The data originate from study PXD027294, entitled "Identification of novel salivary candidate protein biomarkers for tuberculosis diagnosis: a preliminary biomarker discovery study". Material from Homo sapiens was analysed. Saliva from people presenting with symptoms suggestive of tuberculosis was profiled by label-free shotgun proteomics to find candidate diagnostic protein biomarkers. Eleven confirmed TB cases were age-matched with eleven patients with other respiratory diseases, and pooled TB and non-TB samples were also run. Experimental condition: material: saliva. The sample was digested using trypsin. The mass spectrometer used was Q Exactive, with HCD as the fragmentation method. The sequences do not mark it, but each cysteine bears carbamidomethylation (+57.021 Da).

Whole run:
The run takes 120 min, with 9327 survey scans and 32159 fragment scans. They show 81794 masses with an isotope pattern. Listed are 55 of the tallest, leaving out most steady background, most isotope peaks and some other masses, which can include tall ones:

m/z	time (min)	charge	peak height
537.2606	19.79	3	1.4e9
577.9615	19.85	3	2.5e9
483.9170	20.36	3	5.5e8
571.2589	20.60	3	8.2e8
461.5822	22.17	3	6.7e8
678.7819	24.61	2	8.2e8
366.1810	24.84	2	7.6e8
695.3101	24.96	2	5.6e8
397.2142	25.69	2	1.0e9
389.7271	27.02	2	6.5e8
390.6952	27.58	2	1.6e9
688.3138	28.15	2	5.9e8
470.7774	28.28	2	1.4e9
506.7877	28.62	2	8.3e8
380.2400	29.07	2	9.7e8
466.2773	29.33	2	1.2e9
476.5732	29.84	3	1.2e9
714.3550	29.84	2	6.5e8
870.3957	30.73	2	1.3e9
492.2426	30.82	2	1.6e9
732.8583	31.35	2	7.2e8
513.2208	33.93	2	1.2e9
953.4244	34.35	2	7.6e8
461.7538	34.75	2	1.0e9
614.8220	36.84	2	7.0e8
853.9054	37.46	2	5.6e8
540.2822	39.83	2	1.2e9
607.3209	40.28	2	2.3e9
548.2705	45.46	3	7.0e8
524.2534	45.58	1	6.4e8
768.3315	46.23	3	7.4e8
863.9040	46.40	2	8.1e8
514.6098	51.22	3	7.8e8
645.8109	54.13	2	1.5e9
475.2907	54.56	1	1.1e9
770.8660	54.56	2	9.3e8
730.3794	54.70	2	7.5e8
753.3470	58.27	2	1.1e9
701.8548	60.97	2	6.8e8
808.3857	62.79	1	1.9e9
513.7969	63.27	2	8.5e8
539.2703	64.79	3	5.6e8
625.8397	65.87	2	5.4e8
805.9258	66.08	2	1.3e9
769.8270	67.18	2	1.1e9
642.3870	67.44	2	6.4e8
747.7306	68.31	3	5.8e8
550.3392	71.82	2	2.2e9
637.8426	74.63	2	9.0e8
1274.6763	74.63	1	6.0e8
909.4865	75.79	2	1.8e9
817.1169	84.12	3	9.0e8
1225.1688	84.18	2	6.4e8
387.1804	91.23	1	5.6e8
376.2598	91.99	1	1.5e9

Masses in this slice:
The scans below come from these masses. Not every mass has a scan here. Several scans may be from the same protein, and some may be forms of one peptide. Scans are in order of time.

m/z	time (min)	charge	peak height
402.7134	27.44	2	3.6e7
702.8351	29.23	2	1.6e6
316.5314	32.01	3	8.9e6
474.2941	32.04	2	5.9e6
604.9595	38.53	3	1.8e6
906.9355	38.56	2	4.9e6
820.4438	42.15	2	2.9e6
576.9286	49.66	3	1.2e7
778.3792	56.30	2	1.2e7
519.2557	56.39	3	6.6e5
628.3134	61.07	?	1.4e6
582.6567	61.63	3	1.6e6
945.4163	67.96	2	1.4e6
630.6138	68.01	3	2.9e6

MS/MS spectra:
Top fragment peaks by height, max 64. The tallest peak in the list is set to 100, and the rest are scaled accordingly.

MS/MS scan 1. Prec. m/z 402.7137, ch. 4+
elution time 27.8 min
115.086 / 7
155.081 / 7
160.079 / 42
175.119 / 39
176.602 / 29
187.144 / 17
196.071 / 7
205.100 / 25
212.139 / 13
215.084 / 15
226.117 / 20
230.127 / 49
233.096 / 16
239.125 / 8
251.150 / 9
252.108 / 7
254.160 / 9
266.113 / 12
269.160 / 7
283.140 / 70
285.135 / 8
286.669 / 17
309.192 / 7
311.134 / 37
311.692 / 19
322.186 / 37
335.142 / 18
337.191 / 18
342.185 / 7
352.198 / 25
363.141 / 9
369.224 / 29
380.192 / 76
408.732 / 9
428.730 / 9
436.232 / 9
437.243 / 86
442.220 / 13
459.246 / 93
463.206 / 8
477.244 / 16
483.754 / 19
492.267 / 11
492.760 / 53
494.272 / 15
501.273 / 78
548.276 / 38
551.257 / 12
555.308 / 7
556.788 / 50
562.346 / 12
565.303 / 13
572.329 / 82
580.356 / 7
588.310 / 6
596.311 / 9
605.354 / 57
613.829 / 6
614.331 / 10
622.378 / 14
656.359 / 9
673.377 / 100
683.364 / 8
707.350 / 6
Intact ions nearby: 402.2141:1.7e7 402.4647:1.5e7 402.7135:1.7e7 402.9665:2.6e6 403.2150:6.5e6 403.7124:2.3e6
Fragment ions: [(175.119, "y1 +R"), (322.186, "y2 +F"), (459.246, "y3 +H"), (230.127, "y3++"), (572.329, "y4 +L"), (286.669, "y4++"), (442.220, "y3-NH3"), (555.308, "y4-NH3")]
Ranked matches:
- EQ(+0.98)TRYKATGLHFR: 30%
- EQTRYKATGLHFR selected as M+1: 10%
The 1 Da shift has two readings: isotope or deamidation.
Protein: Ras GTPase-activating-like protein IQGAP1 (IQGAP1, P46940), if the peptide is right

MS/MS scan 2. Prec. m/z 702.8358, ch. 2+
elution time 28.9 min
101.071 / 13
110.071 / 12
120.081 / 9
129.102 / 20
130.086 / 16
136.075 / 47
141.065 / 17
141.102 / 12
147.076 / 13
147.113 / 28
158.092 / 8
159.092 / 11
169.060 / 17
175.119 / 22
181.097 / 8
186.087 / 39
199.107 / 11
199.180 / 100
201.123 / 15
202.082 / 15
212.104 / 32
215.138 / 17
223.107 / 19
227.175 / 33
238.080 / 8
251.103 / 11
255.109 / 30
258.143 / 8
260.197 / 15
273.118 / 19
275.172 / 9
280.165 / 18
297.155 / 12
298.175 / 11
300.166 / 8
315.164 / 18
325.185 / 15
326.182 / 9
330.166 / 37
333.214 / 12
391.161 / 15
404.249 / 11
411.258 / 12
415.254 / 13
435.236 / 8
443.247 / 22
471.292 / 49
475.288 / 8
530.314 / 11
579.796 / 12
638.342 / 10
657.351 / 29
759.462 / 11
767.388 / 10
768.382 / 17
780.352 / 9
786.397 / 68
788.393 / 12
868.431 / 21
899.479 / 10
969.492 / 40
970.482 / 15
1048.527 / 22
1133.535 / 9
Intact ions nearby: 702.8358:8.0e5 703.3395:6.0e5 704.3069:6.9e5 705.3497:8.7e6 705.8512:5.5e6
Fragment ions: [(147.113, "y1 +K"), (333.214, "y3 +SV"), (404.249, "y4 +A"), (475.288, "y5 +A"), (638.342, "y6 +Y"), (767.388, "y7 +E"), (868.431, "y8 +T"), (969.492, "y9 +T"), (186.087, "b2 +AN"), (273.118, "b3 +S"), (129.102, "y1-H2O"), (130.086, "y1-NH3"), (169.060, "b2-NH3"), (255.109, "b3-H2O"), (158.092, "a2"), (258.143, "internal-ASV"), (136.075, "Imm-Y")]
Ranked matches:
- ANSYTTEYAASVK: 99%
Protein: Immunoglobulin heavy variable 3-72 (IGHV3-72, A0A0B4J1Y9)

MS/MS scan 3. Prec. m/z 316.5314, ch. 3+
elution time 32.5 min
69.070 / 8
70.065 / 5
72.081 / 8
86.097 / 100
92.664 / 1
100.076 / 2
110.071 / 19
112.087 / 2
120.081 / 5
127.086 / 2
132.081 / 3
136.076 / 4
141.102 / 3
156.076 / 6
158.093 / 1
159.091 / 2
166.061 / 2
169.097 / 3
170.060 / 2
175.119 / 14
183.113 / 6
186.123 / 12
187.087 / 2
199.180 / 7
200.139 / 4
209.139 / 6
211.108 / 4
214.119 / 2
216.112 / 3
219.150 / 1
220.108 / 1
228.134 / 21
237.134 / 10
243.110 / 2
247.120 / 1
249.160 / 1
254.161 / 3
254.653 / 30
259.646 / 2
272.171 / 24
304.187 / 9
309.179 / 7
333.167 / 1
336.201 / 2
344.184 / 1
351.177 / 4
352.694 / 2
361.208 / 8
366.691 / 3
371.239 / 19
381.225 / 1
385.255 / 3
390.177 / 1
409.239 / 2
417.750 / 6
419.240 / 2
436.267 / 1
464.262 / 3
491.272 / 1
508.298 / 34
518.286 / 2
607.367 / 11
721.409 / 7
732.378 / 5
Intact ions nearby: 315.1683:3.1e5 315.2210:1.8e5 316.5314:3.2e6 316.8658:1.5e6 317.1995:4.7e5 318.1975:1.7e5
Fragment ions: [(175.119, "y1 +R"), (272.171, "y2 +P"), (371.239, "y3 +V"), (186.123, "y3++"), (508.298, "y4 +H"), (254.653, "y4++"), (607.367, "y5 +V"), (304.187, "y5++"), (721.409, "y6 +N"), (361.208, "y6++"), (417.750, "y7++ +L"), (158.093, "y1-NH3"), (254.161, "y2-H2O"), (491.272, "y4-NH3"), (352.694, "y6-NH3++"), (409.239, "y7-NH3++"), (199.180, "a2"), (200.139, "internal-LN-CO"), (209.139, "internal-VH-CO"), (214.119, "internal-NV"), (228.134, "internal-LN"), (237.134, "internal-VH"), (336.201, "internal-VHV"), (351.177, "internal-NVH"), (464.262, "internal-LNVH"), (70.065, "Imm-P"), (72.081, "Imm-V"), (86.097, "Imm-L/I"), (110.071, "Imm-H"), (112.087, "Imm-R-NH3")]
Ranked matches:
- ILNVHVPR: 99%
Protein: BPI fold-containing family B member 2 (BPIFB2, Q8N4F0)

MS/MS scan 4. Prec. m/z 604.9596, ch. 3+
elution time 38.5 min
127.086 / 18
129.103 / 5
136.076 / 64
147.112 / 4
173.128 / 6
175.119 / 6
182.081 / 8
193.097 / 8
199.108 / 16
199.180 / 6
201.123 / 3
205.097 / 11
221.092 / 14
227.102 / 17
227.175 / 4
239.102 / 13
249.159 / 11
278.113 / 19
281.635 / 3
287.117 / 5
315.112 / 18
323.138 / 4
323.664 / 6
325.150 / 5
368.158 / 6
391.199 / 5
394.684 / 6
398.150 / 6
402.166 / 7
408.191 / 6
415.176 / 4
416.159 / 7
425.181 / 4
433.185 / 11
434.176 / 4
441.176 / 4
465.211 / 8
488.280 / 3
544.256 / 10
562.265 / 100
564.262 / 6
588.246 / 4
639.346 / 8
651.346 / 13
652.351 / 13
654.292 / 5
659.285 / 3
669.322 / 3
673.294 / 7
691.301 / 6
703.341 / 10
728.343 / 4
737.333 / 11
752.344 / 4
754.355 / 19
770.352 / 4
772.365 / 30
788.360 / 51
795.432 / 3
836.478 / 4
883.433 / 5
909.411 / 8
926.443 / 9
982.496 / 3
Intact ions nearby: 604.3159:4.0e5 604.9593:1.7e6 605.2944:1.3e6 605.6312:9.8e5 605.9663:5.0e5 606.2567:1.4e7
Fragment ions: [(147.112, "y1 +K"), (408.191, "y3 +CT"), (465.211, "y4 +G"), (562.265, "y5 +P"), (281.635, "y5++"), (691.301, "y6 +E"), (788.360, "y7 +P"), (394.684, "y7++"), (737.333, "y13++"), (654.292, "b6"), (926.443, "b8 +TK(+43.01)"), (703.341, "b13++"), (129.103, "y1-H2O"), (544.256, "y5-H2O"), (673.294, "y6-H2O"), (770.352, "y7-H2O"), (728.343, "y13-H2O++"), (909.411, "b8-NH3"), (315.112, "internal-PGC"), (415.176, "internal-CTK(+43.01)-H2O"), (416.159, "internal-PGCT"), (433.185, "internal-CTK(+43.01)")]
Ranked matches:
- IPEPGCTK(+43.01)VPEPGCTK: 90%
Protein: Small proline-rich protein 3 (SPRR3, Q9UBC9)

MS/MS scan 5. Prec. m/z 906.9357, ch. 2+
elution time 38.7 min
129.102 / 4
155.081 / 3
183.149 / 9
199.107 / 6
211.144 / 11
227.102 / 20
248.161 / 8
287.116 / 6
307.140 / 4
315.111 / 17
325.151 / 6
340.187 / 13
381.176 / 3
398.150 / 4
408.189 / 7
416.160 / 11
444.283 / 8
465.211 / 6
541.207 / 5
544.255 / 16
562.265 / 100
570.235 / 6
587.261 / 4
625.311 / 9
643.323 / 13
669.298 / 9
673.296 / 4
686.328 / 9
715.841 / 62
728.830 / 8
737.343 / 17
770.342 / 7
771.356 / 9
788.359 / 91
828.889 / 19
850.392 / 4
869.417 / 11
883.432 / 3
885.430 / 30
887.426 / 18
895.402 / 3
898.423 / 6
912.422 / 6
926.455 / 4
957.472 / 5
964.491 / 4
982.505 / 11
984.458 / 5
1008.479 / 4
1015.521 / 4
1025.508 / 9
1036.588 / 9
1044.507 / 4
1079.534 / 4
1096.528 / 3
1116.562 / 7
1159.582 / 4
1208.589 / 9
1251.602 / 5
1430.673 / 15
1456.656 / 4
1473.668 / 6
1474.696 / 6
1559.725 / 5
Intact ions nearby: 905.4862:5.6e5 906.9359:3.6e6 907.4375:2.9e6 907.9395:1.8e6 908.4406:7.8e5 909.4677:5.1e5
Fragment ions: [(248.161, "y2 +TK"), (408.189, "y3 +C"), (465.211, "y4 +G"), (562.265, "y5 +P"), (788.359, "y7 +PE"), (887.426, "y8 +V"), (1015.521, "y9 +K"), (1116.562, "y10 +T"), (1430.673, "y13 +PGC"), (715.841, "y13++"), (1559.725, "y14 +E"), (828.889, "y15++ +P"), (1025.508, "b9"), (1251.602, "b11 +PE"), (544.255, "y5-H2O"), (673.296, "y6-H2O"), (770.342, "y7-H2O"), (869.417, "y8-H2O"), (771.356, "y14-H2O++"), (1008.479, "b9-NH3"), (129.102, "a1"), (898.423, "prec-NH3++"), (155.081, "internal-PG"), (199.107, "internal-PE-CO"), (227.102, "internal-PE"), (315.111, "internal-PGC"), (381.176, "internal-PEPG"), (416.160, "internal-PGCT"), (541.207, "internal-PEPGC"), (643.323, "internal-PGCTKV")]
Ranked matches:
- (+43.01)-IPEPGCTKVPEPGCTK: 50%
- IPEPGCTK(+43.01)VPEPGCTK: 5%
The doubt is over which residue is modified.
Protein: Small proline-rich protein 3 (SPRR3, Q9UBC9), if the peptide is right

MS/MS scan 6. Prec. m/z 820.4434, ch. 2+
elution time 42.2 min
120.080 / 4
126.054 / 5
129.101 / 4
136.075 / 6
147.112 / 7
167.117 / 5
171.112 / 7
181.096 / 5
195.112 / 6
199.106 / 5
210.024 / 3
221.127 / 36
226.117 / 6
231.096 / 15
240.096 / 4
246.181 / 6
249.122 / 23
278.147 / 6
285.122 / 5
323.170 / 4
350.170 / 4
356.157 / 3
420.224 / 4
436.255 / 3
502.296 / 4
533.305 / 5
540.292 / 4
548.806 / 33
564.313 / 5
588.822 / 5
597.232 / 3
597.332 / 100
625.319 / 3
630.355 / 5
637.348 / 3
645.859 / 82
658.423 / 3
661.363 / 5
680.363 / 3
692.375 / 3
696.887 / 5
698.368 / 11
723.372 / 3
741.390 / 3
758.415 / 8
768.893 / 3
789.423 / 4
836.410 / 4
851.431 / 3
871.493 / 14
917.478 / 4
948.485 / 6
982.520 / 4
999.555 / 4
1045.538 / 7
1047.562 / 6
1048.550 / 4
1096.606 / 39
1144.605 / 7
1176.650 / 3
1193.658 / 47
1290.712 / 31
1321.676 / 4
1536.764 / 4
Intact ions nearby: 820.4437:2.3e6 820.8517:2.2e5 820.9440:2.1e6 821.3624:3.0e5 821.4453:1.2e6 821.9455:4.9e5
Fragment ions: [(147.112, "y1 +K"), (246.181, "y2 +V"), (502.296, "y4 +QQ"), (630.355, "y5 +Q"), (758.415, "y6 +Q"), (871.493, "y7 +L"), (436.255, "y7++"), (999.555, "y8 +Q"), (1096.606, "y9 +P"), (548.806, "y9++"), (1193.658, "y10 +P"), (597.332, "y10++"), (1290.712, "y11 +P"), (645.859, "y11++"), (249.122, "b2 +TF"), (350.170, "b3 +T"), (129.101, "y1-H2O"), (741.390, "y6-NH3"), (982.520, "y8-NH3"), (540.292, "y9-NH3++"), (588.822, "y10-NH3++"), (637.348, "y11-NH3++"), (221.127, "a2"), (167.117, "internal-PP-CO"), (171.112, "internal-TP-CO"), (181.096, "internal-TP-H2O"), (195.112, "internal-PP"), (199.106, "internal-TP"), (226.117, "internal-PQ"), (323.170, "internal-PPQ"), (420.224, "internal-PPPQ"), (533.305, "internal-PPPQL"), (564.313, "internal-PPQLQ"), (661.363, "internal-PPPQLQ"), (723.372, "internal-PQLQQQ"), (120.080, "Imm-F")]
Ranked matches:
- TFTPPPQLQQQQVK: 99%
Protein: Small proline-rich protein 3 (SPRR3, Q9UBC9)

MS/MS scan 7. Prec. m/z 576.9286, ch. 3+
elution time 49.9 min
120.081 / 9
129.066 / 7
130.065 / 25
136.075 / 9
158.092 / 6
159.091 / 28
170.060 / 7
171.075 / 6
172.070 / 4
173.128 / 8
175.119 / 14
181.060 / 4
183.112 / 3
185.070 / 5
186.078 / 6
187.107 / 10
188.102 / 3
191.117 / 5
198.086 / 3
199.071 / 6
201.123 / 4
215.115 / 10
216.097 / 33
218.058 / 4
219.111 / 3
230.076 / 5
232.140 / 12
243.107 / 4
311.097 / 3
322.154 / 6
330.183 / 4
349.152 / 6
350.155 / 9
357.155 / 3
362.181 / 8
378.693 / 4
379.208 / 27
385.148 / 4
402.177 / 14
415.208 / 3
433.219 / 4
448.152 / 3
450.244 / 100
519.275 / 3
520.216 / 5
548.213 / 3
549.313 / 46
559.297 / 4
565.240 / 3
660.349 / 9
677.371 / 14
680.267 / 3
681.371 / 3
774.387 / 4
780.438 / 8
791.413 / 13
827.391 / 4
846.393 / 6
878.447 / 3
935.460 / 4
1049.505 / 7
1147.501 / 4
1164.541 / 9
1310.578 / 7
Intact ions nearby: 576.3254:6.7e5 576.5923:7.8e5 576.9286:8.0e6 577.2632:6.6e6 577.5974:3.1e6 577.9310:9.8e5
Fragment ions: no ion series assigned
Ranked matches: unidentified

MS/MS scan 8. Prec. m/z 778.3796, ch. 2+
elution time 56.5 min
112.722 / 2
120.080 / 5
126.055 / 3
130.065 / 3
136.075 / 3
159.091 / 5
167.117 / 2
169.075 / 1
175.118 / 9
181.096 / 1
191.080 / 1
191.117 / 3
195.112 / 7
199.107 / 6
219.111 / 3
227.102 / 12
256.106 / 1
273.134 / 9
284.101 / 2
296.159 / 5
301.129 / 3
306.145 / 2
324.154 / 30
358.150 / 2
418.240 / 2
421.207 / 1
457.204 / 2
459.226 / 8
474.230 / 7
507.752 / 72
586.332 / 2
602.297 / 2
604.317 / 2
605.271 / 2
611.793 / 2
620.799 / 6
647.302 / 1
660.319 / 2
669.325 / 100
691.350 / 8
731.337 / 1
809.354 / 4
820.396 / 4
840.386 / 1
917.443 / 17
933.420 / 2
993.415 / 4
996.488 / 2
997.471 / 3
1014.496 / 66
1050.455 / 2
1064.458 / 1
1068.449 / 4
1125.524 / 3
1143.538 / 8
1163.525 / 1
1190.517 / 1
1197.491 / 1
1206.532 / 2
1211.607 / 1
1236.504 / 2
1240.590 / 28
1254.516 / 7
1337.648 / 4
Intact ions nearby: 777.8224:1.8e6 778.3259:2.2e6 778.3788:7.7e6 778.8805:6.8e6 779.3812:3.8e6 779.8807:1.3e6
Fragment ions: [(175.118, "y1 +R"), (418.240, "y4 +SGV"), (604.317, "y5 +W"), (691.350, "y6 +S"), (820.396, "y7 +E"), (917.443, "y8 +P"), (459.226, "y8++"), (1014.496, "y9 +P"), (507.752, "y9++"), (1143.538, "y10 +E"), (1240.590, "y11 +P"), (620.799, "y11++"), (1337.648, "y12 +P"), (669.325, "y12++"), (219.111, "b2 +FA"), (996.488, "y9-H2O"), (997.471, "y9-NH3"), (1125.524, "y10-H2O"), (611.793, "y11-H2O++"), (660.319, "y12-H2O++"), (191.117, "a2"), (167.117, "internal-PP-CO"), (195.112, "internal-PP"), (199.107, "internal-PE-CO"), (227.102, "internal-PE"), (306.145, "internal-PPE-H2O"), (324.154, "internal-PPE"), (421.207, "internal-PPEP"), (647.302, "internal-PPEPPE"), (120.080, "Imm-F"), (159.091, "Imm-W")]
Ranked matches:
- FAPPEPPESWSGVR: 99%
Protein: Cocaine esterase (CES2, O00748)

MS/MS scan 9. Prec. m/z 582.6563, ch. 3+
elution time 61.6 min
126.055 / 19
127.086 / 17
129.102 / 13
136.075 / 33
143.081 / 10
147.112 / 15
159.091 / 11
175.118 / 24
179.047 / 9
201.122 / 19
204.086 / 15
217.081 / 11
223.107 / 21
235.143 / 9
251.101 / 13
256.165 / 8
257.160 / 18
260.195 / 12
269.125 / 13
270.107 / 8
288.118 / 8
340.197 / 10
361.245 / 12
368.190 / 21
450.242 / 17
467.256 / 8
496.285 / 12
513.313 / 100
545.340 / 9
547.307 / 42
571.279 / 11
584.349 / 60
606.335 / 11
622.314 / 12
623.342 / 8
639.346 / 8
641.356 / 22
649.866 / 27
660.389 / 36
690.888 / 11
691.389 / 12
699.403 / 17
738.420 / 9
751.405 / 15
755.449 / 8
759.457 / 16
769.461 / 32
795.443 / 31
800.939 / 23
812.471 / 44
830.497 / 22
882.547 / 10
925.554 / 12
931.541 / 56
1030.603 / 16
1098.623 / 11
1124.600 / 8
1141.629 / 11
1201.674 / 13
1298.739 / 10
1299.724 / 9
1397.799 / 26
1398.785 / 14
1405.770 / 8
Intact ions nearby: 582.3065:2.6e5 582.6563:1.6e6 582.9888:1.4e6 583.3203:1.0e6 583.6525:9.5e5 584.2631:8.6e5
Fragment ions: [(175.118, "y1 +R"), (513.313, "y4 +PLQ"), (257.160, "y4++"), (584.349, "y5 +A"), (755.449, "y6 +K(+43.01)"), (812.471, "y7 +G"), (925.554, "y8 +I"), (1141.629, "y10 +SE"), (143.081, "b2 +AA"), (256.165, "b3 +L"), (496.285, "y4-NH3"), (738.420, "y6-NH3"), (795.443, "y7-NH3"), (1124.600, "y10-NH3"), (340.197, "internal-K(+43.01)AP"), (136.075, "Imm-Y")]
Ranked matches:
- AALSYVSEIGK(+43.01)APLQR: 90%
Protein: BPI fold-containing family B member 2 (BPIFB2, Q8N4F0)

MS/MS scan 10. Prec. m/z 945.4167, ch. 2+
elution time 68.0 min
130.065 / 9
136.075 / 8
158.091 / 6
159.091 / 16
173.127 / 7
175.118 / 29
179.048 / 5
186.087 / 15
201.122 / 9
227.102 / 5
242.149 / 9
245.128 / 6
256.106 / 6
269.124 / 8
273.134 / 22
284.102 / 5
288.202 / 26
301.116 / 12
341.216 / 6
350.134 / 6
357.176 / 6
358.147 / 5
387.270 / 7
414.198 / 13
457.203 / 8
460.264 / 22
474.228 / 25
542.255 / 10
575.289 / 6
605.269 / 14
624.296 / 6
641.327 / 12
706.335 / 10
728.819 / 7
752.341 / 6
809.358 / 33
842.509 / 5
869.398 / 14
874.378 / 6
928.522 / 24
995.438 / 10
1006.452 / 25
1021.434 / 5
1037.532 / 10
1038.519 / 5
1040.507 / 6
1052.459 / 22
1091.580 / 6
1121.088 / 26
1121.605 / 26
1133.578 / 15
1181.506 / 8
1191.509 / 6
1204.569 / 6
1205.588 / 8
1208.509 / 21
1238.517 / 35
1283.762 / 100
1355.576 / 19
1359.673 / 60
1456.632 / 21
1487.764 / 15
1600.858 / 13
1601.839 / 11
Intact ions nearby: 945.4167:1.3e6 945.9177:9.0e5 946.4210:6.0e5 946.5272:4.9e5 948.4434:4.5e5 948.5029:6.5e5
Fragment ions: [(175.118, "y1 +R"), (460.264, "y3 +WV"), (575.289, "y4 +D"), (706.335, "y5 +M"), (869.398, "y6 +Y"), (1006.452, "y7 +H"), (1208.509, "y9 +SD"), (1355.576, "y10 +F"), (1456.632, "y11 +T"), (728.819, "y11++"), (874.378, "y14++ +SGF"), (1021.434, "b10"), (158.091, "y1-NH3"), (269.124, "b4-H2O"), (350.134, "internal-FSD"), (136.075, "Imm-Y"), (159.091, "Imm-W")]
Ranked matches:
- AASGFTFSDHYMDWVR: 99%
Protein: Immunoglobulin heavy variable 3-72 (IGHV3-72, A0A0B4J1Y9)

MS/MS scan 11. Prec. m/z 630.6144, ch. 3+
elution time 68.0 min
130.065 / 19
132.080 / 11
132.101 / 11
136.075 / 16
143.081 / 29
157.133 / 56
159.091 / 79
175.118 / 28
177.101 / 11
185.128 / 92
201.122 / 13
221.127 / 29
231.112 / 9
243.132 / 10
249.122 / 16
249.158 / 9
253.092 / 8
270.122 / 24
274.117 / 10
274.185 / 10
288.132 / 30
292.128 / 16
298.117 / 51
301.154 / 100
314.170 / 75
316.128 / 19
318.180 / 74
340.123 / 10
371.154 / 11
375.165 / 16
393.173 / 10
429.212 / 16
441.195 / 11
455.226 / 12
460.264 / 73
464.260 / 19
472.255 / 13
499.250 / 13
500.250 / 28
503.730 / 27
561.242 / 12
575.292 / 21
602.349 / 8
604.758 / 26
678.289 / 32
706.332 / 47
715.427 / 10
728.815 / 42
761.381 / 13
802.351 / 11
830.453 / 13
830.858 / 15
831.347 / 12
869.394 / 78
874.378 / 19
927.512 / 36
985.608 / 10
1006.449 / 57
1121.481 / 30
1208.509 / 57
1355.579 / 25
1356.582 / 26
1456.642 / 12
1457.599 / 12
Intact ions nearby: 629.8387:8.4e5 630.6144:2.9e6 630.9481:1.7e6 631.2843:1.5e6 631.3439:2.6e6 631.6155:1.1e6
Same neutral mass as scan 10, in a different charge state and at about the same time. Shared peaks include that scan's y4, y5, y6, y7, y9, y10, y11++ and y14++.
Fragment ions: [(175.118, "y1 +R"), (274.185, "y2 +V"), (460.264, "y3 +W"), (575.292, "y4 +D"), (706.332, "y5 +M"), (869.394, "y6 +Y"), (1006.449, "y7 +H"), (503.730, "y7++"), (1121.481, "y8 +D"), (561.242, "y8++"), (1208.509, "y9 +S"), (604.758, "y9++"), (1355.579, "y10 +F"), (678.289, "y10++"), (728.815, "y11++ +T"), (802.351, "y12++ +F"), (830.858, "y13++ +G"), (874.378, "y14++ +S"), (143.081, "b2 +AA"), (221.127, "internal-FT-CO"), (231.112, "internal-FT-H2O"), (249.122, "internal-FT"), (253.092, "internal-DH"), (274.117, "internal-SGF-H2O"), (292.128, "internal-SGF"), (340.123, "internal-SDH"), (393.173, "internal-SGFT"), (136.075, "Imm-Y"), (159.091, "Imm-W"), (1356.582, "y10 13C")]
Ranked matches:
- AASGFTFSDHYMDWVR: 99%
Protein: Immunoglobulin heavy variable 3-72 (IGHV3-72, A0A0B4J1Y9)

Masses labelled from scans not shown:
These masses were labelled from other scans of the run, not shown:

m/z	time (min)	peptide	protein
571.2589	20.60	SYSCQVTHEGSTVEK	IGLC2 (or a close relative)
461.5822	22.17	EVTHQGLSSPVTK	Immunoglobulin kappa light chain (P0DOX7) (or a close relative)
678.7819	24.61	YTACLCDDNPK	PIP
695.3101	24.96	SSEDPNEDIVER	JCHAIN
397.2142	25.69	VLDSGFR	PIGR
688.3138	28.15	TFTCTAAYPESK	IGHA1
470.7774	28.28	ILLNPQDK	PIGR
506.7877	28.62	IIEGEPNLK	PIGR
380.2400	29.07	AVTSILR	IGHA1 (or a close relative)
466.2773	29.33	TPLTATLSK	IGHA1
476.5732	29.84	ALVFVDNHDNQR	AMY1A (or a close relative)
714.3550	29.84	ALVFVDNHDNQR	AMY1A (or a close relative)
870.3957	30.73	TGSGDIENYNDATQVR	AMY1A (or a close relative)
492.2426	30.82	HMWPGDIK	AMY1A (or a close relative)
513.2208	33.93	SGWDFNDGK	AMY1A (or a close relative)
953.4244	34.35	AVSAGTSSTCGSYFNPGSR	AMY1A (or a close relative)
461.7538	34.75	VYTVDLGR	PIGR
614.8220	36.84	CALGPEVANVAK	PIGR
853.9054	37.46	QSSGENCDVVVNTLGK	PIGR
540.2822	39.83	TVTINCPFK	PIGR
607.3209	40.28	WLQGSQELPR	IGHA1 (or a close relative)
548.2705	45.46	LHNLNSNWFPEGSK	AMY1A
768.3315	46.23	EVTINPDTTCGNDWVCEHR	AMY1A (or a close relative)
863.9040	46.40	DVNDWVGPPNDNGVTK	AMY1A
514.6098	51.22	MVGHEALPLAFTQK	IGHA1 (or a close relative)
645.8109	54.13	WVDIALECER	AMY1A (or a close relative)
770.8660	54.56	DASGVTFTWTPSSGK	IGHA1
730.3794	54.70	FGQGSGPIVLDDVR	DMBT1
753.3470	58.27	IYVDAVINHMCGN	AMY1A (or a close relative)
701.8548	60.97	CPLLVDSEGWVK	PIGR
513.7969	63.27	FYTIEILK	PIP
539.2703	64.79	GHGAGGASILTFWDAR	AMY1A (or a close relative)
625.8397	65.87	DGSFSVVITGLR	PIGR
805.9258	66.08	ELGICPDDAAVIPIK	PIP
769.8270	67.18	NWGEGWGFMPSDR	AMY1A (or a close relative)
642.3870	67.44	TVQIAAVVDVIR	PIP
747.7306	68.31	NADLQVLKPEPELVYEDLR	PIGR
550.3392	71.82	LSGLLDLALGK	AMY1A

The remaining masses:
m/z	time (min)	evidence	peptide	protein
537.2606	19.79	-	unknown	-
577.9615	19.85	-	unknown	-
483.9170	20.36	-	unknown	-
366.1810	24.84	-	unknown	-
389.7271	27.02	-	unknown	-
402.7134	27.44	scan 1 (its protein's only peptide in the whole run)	EQ(+0.98)TRYKATGLHFR (only a guess)	IQGAP1, if the peptide is right (rests on one peptide)
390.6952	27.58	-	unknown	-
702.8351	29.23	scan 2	ANSYTTEYAASVK	IGHV3-72
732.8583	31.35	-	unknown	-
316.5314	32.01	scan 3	ILNVHVPR	BPIFB2
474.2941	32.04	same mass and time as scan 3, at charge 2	ILNVHVPR	BPIFB2
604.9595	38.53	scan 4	IPEPGCTK(+43.01)VPEPGCTK	SPRR3
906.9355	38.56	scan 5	(+43.01)-IPEPGCTKVPEPGCTK (only a guess)	SPRR3, if the peptide is right
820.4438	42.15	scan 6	TFTPPPQLQQQQVK	SPRR3
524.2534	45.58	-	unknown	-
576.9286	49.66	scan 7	unknown	-
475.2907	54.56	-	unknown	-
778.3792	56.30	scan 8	FAPPEPPESWSGVR	CES2
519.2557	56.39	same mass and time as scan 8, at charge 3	FAPPEPPESWSGVR	CES2
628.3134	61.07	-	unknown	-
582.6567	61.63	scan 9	AALSYVSEIGK(+43.01)APLQR	BPIFB2
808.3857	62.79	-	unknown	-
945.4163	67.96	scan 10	AASGFTFSDHYMDWVR	IGHV3-72
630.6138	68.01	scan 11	AASGFTFSDHYMDWVR	IGHV3-72
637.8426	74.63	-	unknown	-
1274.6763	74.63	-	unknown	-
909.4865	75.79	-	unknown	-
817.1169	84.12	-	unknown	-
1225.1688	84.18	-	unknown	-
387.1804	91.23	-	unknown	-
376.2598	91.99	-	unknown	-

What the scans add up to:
- Scans 2, 10 and 11: 2 peptides of Immunoglobulin heavy variable 3-72 (IGHV3-72, A0A0B4J1Y9). These scans cover residues 42-57 and 74-86 of its 119 residues.
- Scans 3 and 9: 2 peptides of BPI fold-containing family B member 2 (BPIFB2, Q8N4F0). These scans cover residues 32-47 and 71-78 of its 458 residues.
- Scans 4 and 6: 2 peptides of Small proline-rich protein 3 (SPRR3, Q9UBC9). These scans cover residues 9-22 and 53-68 of its 169 residues. Scan 5 may belong here too.